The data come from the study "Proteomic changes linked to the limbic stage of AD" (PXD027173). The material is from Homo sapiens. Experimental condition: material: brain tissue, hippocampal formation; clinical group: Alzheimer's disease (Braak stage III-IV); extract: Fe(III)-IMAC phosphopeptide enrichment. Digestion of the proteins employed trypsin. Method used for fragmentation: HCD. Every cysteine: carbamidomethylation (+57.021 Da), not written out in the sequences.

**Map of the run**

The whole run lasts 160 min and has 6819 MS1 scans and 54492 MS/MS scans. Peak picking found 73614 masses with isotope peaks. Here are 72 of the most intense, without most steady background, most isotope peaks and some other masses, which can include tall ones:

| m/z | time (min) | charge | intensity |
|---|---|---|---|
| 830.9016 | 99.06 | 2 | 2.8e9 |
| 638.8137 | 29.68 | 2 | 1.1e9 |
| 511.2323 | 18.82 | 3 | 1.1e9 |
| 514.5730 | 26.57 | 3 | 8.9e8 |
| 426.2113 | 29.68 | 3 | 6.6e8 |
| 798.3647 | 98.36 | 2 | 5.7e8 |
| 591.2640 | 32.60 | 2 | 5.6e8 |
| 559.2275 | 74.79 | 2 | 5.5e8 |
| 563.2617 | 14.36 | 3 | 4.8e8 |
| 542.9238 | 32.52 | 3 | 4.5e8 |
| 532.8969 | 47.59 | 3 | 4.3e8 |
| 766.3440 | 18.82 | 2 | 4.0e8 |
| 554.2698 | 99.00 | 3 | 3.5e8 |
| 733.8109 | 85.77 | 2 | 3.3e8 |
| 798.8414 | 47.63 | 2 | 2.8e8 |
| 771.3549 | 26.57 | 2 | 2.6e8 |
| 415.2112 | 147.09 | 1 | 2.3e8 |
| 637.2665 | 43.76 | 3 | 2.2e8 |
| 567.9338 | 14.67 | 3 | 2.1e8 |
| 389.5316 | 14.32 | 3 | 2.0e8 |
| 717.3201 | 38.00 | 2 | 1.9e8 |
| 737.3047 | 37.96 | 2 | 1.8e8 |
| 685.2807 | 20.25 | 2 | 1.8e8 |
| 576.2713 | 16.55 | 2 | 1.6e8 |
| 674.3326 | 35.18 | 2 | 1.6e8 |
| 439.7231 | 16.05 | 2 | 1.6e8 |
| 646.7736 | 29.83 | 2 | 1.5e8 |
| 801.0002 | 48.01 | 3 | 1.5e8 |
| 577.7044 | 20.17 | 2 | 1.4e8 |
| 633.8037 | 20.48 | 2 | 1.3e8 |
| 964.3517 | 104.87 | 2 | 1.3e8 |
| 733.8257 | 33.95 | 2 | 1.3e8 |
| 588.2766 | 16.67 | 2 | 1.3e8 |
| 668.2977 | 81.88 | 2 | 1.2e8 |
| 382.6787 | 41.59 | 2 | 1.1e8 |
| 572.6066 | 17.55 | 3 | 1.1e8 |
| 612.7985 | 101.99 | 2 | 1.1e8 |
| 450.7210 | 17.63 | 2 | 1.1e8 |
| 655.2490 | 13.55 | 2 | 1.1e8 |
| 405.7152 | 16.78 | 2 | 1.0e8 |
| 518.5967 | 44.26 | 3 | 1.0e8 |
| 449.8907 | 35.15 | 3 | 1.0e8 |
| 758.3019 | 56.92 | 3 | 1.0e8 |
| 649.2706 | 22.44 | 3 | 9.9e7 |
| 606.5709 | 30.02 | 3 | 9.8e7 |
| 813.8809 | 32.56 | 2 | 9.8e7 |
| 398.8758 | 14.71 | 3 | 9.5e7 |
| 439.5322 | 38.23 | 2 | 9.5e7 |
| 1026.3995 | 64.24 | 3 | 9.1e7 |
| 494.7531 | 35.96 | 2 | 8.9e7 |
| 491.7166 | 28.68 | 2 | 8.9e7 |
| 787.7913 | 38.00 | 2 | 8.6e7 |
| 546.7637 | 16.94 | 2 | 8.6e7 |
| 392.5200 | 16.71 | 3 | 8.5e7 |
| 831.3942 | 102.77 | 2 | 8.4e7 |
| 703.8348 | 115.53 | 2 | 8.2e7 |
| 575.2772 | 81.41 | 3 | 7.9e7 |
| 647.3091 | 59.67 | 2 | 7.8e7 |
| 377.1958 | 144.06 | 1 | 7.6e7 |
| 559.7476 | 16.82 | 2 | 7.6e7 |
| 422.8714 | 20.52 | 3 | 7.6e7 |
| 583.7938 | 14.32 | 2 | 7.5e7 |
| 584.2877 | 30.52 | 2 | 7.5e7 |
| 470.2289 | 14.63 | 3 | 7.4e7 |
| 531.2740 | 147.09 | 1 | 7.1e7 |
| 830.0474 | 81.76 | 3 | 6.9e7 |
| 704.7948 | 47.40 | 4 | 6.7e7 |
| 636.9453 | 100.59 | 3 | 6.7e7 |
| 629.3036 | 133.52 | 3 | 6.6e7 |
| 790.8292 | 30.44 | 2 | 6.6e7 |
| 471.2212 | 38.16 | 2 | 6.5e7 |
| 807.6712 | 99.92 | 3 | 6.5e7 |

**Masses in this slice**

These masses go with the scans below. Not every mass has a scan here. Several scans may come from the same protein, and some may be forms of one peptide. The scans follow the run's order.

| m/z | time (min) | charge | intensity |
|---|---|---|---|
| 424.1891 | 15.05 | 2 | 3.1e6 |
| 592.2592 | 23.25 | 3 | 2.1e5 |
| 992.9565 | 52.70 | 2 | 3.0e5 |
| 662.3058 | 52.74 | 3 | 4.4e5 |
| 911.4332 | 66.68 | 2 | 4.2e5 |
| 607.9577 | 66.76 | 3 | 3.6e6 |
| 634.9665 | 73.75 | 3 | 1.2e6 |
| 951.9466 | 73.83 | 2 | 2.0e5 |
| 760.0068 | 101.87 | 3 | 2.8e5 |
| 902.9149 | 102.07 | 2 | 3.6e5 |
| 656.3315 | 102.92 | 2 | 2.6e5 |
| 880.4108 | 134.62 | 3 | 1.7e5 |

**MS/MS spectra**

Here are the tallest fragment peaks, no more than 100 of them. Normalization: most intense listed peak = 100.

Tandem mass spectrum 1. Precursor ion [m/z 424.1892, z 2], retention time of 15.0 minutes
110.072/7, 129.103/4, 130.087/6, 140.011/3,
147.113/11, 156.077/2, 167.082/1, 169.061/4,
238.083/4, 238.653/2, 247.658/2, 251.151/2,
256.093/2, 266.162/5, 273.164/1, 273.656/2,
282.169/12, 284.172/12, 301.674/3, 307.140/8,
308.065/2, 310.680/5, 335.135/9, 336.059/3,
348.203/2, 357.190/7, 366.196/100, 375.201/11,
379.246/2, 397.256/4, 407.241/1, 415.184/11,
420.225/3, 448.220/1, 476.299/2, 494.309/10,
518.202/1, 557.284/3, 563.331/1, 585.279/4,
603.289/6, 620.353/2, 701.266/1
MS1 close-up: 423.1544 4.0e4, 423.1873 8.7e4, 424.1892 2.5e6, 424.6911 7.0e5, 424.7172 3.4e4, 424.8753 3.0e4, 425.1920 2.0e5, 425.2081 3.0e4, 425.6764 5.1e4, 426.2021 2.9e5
Peak annotations: {"imm(H)": 110.07, "y1-H2O": 129.10, "y1-NH3": 130.09, "y1": 147.11, "b2-H2O": 169.06, "y4 2+": 247.66, "b3-H3PO4": 256.09, "y2-H2O": 266.16, "y5-H3PO4 2+": 282.17, "y2": 284.17, "y6-H3PO4 2+": 310.68, "b3-H2O": 336.06, "int. PLH": 348.20, "precursor-H3PO4 2+": 375.20, "y3-H2O": 379.25, "y3": 397.26, "precursor-H2O 2+": 415.18, "y4-H2O": 476.30, "y4": 494.31, "y5-H3PO4": 563.33, "b6-H3PO4": 603.29, "y6-H3PO4": 620.35, "b6": 701.27}
Rank 1: EGS(ph)PLHK
Estimated probability: 0.99

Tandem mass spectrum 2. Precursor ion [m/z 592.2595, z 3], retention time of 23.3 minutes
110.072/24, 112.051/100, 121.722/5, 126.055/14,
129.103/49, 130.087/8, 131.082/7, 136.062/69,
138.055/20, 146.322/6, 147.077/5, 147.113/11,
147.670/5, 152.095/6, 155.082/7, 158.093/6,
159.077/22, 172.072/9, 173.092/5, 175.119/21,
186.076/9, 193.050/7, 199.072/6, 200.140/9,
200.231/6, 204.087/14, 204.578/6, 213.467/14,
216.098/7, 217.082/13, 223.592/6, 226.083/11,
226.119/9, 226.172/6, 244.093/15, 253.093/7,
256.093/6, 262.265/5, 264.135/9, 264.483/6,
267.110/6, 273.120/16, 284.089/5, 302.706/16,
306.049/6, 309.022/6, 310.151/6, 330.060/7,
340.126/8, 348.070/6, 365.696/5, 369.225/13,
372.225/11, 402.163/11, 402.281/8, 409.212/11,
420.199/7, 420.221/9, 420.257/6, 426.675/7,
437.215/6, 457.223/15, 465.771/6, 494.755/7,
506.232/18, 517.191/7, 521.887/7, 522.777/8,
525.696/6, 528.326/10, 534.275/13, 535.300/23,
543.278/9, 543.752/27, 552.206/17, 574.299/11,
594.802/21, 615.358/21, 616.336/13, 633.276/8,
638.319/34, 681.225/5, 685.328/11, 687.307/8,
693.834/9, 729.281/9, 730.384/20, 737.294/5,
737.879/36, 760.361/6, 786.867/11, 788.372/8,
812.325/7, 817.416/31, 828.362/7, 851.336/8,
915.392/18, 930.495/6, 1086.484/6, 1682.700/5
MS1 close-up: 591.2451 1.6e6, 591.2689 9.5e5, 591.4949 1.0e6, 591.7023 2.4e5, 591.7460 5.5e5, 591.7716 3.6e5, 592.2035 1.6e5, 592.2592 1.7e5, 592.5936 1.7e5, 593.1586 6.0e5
Peak annotations: {"a2": 131.08, "y1-NH3": 158.09, "b2": 159.08, "y1": 175.12, "b3-NH3": 256.09, "b3": 273.12, "y7-H3PO4 2+": 365.70, "b4": 402.16, "y3": 402.28, "y8-H3PO4 2+": 409.21, "y9-NH3 2+": 506.23, "y10-H3PO4 2+": 522.78, "y5-H3PO4": 528.33, "y12-H3PO4 2+": 594.80, "y6-H3PO4": 615.36, "y13-H3PO4 2+": 638.32, "y13 2+": 687.31, "b8-H2O": 729.28, "y7-H3PO4": 730.38, "y16-H3PO4 2+": 788.37, "y8-H3PO4": 817.42, "y7": 828.36, "y8": 915.39, "y9-H3PO4": 930.50}
Rank 1: TGNESGSNLSDSGS(ph)VKR
Estimated probability: 0.90
Could also be: TGNESGSNLSDS(ph)GSVKR (0.10)

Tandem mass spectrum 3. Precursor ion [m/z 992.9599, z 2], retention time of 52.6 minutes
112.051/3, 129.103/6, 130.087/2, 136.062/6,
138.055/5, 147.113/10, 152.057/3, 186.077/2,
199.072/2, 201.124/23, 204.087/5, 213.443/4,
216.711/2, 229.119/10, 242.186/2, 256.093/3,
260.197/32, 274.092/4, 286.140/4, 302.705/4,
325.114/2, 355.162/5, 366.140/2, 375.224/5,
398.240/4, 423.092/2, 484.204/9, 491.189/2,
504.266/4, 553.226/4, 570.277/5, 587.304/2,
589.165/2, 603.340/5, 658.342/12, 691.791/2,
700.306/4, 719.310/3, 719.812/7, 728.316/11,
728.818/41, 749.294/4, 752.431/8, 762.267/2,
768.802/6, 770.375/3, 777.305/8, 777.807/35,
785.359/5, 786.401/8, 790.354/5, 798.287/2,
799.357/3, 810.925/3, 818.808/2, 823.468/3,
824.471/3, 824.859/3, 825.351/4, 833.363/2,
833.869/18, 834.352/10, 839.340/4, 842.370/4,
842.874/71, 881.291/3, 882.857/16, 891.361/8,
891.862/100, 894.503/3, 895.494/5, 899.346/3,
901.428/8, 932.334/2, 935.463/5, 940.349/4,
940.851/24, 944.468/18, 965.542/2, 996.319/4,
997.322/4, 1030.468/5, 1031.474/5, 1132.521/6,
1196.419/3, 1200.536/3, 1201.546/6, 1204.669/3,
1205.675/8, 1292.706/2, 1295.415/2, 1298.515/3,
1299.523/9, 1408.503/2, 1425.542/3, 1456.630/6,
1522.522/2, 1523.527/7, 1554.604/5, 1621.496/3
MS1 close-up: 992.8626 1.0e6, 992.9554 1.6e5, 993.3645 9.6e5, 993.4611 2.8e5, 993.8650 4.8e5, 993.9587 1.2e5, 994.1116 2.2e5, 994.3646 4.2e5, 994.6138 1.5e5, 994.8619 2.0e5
Peak annotations: {"y1-H2O": 129.10, "y1-NH3": 130.09, "y1": 147.11, "b2": 199.07, "b4-H3PO4": 325.11, "y4": 398.24, "b4": 423.09, "b6-H2O": 589.17, "y7": 752.43, "y8": 823.47, "y8 isotope": 824.47, "b18-NH3 2+": 834.35, "y9": 894.50, "y10": 965.54, "y13": 1204.67}
Rank 1: (pyro)-QSS(ph)GPSSSPAAAAAPEKPGPK
Estimated probability: 0.65
Could also be: (pyro)-QSSGPSSS(ph)PAAAAAPEKPGPK (0.10); (pyro)-QS(ph)SGPSSSPAAAAAPEKPGPK (0.10); (pyro)-QSSGPS(ph)SSPAAAAAPEKPGPK (0.10)

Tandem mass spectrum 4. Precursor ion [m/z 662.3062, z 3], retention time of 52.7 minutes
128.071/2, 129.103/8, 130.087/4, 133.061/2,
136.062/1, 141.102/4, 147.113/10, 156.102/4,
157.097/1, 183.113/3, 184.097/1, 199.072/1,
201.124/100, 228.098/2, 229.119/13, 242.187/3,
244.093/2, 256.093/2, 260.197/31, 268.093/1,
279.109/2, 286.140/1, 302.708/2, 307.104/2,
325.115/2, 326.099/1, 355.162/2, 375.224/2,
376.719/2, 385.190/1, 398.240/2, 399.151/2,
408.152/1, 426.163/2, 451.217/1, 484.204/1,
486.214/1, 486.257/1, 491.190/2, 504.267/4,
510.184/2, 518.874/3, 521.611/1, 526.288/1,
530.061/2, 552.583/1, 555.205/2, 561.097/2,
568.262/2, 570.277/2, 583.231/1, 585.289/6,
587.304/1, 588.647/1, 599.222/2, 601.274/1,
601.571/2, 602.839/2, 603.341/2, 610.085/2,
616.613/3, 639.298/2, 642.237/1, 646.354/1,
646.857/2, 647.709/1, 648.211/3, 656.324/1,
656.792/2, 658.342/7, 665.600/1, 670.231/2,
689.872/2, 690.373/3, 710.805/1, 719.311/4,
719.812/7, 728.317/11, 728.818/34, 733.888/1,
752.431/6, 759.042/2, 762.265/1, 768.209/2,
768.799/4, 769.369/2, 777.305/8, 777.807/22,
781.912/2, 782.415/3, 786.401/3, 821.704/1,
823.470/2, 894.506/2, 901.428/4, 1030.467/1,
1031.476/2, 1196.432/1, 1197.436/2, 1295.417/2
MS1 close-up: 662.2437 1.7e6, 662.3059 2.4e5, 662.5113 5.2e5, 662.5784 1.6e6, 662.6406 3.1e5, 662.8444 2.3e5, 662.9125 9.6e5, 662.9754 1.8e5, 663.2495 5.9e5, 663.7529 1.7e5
Peak annotations: {"y1-H2O": 129.10, "y1-NH3": 130.09, "y1": 147.11, "b2": 199.07, "b3-H3PO4": 268.09, "b4-H3PO4": 325.12, "y7 2+": 376.72, "y4": 398.24, "y13 2+": 602.84, "y13 2+ isotope": 603.34, "y14 2+": 646.35, "y14 2+ isotope": 646.86, "y15 2+": 689.87, "y15 2+ isotope": 690.37, "y7": 752.43, "y17 2+": 781.91, "y8": 823.47, "y9": 894.51}
Rank 1: (pyro)-QSS(ph)GPSSSPAAAAAPEKPGPK
Estimated probability: 0.60
Could also be: (pyro)-QSSGPS(ph)SSPAAAAAPEKPGPK (0.10); (pyro)-QS(ph)SGPSSSPAAAAAPEKPGPK (0.05); (pyro)-QSSGPSS(ph)SPAAAAAPEKPGPK (0.05)

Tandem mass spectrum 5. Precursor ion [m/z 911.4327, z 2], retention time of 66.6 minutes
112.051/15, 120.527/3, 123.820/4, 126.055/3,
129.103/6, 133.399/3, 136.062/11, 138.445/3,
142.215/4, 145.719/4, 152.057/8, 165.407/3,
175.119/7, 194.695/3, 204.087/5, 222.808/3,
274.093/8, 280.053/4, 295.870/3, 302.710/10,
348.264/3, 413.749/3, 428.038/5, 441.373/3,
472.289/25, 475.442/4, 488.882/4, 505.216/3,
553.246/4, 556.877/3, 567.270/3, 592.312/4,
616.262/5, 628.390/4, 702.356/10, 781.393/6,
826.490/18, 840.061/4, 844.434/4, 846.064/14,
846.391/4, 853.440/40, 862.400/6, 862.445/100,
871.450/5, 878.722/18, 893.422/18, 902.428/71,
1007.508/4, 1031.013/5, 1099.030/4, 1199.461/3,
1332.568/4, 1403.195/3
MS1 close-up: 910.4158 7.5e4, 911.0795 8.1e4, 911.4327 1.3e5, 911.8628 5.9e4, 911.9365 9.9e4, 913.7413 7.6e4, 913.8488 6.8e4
Peak annotations: {"y1": 175.12, "y4": 472.29, "y5": 628.39, "y12 2+": 702.36, "y14 2+": 781.39, "y7": 826.49, "precursor-H3PO4 2+": 862.45, "precursor-H2O 2+": 902.43, "y8": 1007.51, "b12-H2O": 1332.57}
Rank 1: EMGTPLADT(ph)PTRPVTR
Estimated probability: 0.90

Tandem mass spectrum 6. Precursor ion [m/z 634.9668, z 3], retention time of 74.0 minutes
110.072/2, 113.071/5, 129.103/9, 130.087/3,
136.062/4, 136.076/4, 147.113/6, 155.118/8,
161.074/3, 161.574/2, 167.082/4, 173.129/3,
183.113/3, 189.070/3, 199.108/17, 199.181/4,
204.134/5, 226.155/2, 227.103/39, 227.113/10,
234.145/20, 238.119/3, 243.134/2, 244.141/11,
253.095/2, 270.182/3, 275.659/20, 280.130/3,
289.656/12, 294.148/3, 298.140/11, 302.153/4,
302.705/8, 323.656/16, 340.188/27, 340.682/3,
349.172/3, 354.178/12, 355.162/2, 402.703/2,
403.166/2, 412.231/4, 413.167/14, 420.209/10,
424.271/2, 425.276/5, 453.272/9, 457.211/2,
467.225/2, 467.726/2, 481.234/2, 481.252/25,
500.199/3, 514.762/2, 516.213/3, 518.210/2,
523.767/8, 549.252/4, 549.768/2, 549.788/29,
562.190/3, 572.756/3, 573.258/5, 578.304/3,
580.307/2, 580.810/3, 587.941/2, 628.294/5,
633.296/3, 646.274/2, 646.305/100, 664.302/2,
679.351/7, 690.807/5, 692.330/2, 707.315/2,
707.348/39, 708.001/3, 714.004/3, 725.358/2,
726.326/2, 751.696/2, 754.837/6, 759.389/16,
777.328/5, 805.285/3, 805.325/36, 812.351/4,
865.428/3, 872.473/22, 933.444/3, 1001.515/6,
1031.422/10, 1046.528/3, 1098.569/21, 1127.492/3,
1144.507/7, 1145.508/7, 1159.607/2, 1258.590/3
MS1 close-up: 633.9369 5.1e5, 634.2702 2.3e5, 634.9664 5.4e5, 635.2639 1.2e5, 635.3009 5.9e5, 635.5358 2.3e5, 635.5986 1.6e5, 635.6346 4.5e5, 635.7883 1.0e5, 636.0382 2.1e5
Peak annotations: {"y1-H2O": 129.10, "y1-NH3": 130.09, "y1": 147.11, "int. PE-CO": 199.11, "int. PE": 227.10, "b2-NH3": 227.11, "y2": 234.15, "int. EL": 243.13, "b2": 244.14, "int. PEA-H2O": 280.13, "b6-H3PO4 2+": 289.66, "int. PEA": 298.14, "y6 2+": 323.66, "int. PEL": 340.19, "y3": 349.17, "b7-H3PO4 2+": 354.18, "b8-H3PO4 2+": 402.70, "b7 2+": 403.17, "b4": 412.23, "int. PEAD": 413.17, "y4": 420.21, "int. PELL": 453.27, "b9-H3PO4 2+": 467.23, "b9-H3PO4 2+ isotope": 467.73, "b5-H3PO4": 481.25, "int. PEADS": 500.20, "b9 2+": 516.21, "b10-H3PO4 2+": 523.77, "y5": 549.25, "y10 2+": 549.79, "int. PAS(ph)PE": 562.19, "b10 2+": 572.76, "b6-H3PO4": 578.30, "b11-H3PO4 2+": 580.31, "b11-H3PO4 2+ isotope": 580.81, "y6-H2O": 628.29, "y6": 646.31, "b7-H3PO4": 707.35, "y7": 759.39, "a7": 777.33, "b7": 805.33, "y8": 872.47, "b9-H3PO4": 933.44, "y9": 1001.52, "b9": 1031.42, "b10-H3PO4": 1046.53, "y10": 1098.57, "b10": 1144.51, "b10 isotope": 1145.51, "b11-H3PO4": 1159.61}
Rank 1: SRPAS(ph)PEPELLPEADSK
Estimated probability: 0.99

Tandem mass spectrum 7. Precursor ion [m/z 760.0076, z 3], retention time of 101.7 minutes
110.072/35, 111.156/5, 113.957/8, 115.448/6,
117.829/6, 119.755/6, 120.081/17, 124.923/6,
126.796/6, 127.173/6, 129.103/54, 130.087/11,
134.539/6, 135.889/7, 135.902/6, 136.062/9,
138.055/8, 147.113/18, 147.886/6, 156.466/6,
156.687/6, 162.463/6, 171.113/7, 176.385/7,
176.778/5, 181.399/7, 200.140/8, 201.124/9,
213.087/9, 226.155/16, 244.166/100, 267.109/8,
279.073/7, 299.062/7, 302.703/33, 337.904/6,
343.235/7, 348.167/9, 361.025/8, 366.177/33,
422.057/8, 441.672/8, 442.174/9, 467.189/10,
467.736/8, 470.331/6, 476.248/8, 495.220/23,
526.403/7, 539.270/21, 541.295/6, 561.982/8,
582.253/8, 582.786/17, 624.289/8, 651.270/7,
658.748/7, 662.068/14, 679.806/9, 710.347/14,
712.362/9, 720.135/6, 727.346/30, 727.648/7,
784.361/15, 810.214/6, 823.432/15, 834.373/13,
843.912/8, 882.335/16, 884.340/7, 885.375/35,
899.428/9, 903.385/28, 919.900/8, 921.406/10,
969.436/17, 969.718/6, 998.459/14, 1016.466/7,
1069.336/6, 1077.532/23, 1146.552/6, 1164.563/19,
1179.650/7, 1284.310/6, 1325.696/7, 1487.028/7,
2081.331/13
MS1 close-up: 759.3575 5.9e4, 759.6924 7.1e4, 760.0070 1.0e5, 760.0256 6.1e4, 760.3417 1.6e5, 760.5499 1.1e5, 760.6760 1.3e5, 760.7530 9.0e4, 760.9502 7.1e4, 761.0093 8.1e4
Peak annotations: {"imm(H)": 110.07, "imm(F)": 120.08, "y1-H2O": 129.10, "y1-NH3": 130.09, "y1": 147.11, "a2": 201.12, "y2-H2O": 226.16, "y2": 244.17, "int. HE": 267.11, "y3": 343.24, "b3-H2O": 348.17, "b3": 366.18, "int. DDHV": 467.19, "y8-NH3 2+": 467.74, "y8 2+": 476.25, "b4": 495.22, "y10-H3PO4 2+": 539.27, "b5": 582.25, "y11-H3PO4 2+": 582.79, "b6-H2O": 651.27, "y12-NH3 2+": 679.81, "y6": 710.35, "precursor-H3PO4 3+": 727.35, "y7": 823.43, "b8-H2O": 885.38, "b8": 903.39, "b9-H2O": 998.46, "b9": 1016.47, "y10-H3PO4": 1077.53, "y11-H3PO4": 1164.56}
Rank 1: DLHESSFSLSGS(ph)QIDDHVPK
Estimated probability: 0.98

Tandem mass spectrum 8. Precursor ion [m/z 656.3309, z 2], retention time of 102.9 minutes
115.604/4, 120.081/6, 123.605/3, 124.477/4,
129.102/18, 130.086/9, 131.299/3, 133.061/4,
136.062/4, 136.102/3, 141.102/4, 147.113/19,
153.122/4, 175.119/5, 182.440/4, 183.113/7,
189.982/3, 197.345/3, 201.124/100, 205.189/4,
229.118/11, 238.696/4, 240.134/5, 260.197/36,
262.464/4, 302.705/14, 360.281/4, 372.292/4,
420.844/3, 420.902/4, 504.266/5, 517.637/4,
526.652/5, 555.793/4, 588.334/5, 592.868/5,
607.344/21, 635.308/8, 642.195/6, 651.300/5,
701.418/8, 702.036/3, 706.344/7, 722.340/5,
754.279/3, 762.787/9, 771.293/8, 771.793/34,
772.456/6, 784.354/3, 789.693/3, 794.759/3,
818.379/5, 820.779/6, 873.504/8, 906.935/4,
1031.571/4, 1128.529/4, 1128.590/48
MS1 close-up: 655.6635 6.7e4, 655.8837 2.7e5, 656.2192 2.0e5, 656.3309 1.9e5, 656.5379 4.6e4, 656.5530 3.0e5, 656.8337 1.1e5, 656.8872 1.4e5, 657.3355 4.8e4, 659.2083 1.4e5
Peak annotations: {"y1-H2O": 129.10, "y1-NH3": 130.09, "y1": 147.11, "b2-H3PO4": 183.11, "b3-H3PO4": 240.13, "y2": 260.20, "y5": 588.33, "precursor-H3PO4 2+": 607.34, "y6": 701.42, "y7": 772.46, "y8": 873.50, "y10": 1031.57}
Rank 1: IS(ph)GTTALQEALK
Estimated probability: 0.85
Could also be: ISGT(ph)TALQEALK (0.10)

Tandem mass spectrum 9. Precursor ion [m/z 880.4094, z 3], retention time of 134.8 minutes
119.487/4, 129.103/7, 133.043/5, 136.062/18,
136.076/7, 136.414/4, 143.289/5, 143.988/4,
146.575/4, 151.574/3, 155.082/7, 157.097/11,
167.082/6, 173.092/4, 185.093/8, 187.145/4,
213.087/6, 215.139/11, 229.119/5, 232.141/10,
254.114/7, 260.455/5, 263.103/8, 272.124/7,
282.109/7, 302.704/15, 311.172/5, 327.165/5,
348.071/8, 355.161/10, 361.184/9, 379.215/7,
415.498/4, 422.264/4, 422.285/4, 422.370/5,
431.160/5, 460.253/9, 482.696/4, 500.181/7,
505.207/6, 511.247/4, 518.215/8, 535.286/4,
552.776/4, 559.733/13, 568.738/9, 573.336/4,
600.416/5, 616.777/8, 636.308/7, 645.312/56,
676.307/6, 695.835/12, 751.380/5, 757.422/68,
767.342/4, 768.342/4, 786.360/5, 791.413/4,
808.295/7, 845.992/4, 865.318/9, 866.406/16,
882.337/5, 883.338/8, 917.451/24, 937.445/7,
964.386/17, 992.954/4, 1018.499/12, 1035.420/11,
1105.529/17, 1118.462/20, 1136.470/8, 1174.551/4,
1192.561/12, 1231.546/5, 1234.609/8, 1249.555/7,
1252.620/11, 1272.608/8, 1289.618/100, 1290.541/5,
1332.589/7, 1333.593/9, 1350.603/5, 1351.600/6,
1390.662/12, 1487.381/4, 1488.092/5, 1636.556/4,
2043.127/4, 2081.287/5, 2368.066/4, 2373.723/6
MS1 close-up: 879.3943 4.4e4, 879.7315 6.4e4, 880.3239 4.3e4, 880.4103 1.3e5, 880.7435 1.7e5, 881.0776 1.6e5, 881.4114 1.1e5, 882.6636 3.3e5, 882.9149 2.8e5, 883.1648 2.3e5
Peak annotations: {"int. GV-CO": 129.10, "imm(C(cam))": 133.04, "int. AT-H2O": 155.08, "int. GV": 157.10, "int. AT": 173.09, "a2": 185.09, "int. TL-CO": 187.15, "b2": 213.09, "int. TL": 215.14, "int. VE": 229.12, "y2": 232.14, "a3": 272.12, "b3-H2O": 282.11, "y3": 361.18, "y7 2+": 379.22, "b4": 431.16, "y4": 460.25, "b5-H3PO4": 500.18, "y5": 573.34, "y12-H2O 2+": 636.31, "y12 2+": 645.31, "y13 2+": 695.84, "y7": 757.42, "b8-H3PO4": 767.34, "b7": 808.30, "b8": 865.32, "b9-H3PO4": 866.41, "y8": 917.45, "b10-H3PO4": 937.45, "b9": 964.39, "y9": 1018.50, "b10": 1035.42, "y10": 1105.53, "b11-H2O": 1118.46, "b11": 1136.47, "y11-H2O": 1174.55, "y11": 1192.56, "b12-H2O": 1231.55, "b12": 1249.56, "b13-H3PO4": 1252.62, "y12": 1289.62, "b13-H2O": 1332.59, "b13-H2O isotope": 1333.59, "b13": 1350.60, "b13 isotope": 1351.60, "y13": 1390.66}
Rank 1: DPSMS(ph)PLGVATLTPSSTCPSLVEGR
Estimated probability: 0.95

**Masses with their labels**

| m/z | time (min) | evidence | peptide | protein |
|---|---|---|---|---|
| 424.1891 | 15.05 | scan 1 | EGS(ph)PLHK | CLIP2 |
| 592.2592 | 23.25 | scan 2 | TGNESGSNLSDSGS(ph)VKR (site uncertain) | CLIP2 |
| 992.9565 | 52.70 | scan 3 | (pyro)-QSS(ph)GPSSSPAAAAAPEKPGPK (site uncertain) | CLIP2 |
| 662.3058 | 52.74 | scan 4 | (pyro)-QSS(ph)GPSSSPAAAAAPEKPGPK (site uncertain) | CLIP2 |
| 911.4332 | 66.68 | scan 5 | EMGTPLADT(ph)PTRPVTR | DPYSL5 |
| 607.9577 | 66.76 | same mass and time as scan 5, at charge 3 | EMGTPLADT(ph)PTRPVTR | DPYSL5 |
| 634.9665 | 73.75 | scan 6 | SRPAS(ph)PEPELLPEADSK | KIF1A |
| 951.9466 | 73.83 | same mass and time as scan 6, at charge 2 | SRPAS(ph)PEPELLPEADSK | KIF1A |
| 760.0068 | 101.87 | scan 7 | DLHESSFSLSGS(ph)QIDDHVPK | DPYSL5 |
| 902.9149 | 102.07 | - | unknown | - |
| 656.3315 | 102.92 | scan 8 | IS(ph)GTTALQEALK (site uncertain) | CLIP2 (or a close relative) |
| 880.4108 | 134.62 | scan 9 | DPSMS(ph)PLGVATLTPSSTCPSLVEGR | KIF1A |

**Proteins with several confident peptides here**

- Scans 1, 2, 3, 4 and 8: 4 peptides of CAP-Gly domain-containing linker protein 2 (CLIP2, Q9UDT6). These scans cover residues 40-67, 198-214 and 351-362 of its 1046 residues. 1 of the peptides could also come from a close relative.
- Scans 5 and 7: 2 peptides of Dihydropyrimidinase-related protein 5 (DPYSL5, Q9BPU6). These scans cover residues 506-521 and 527-546 of its 564 residues.
- Scans 6 and 9: 2 peptides of Kinesin-like protein KIF1A (KIF1A, Q12756). These scans cover residues 1491-1515 and 1528-1544 of its 1690 residues.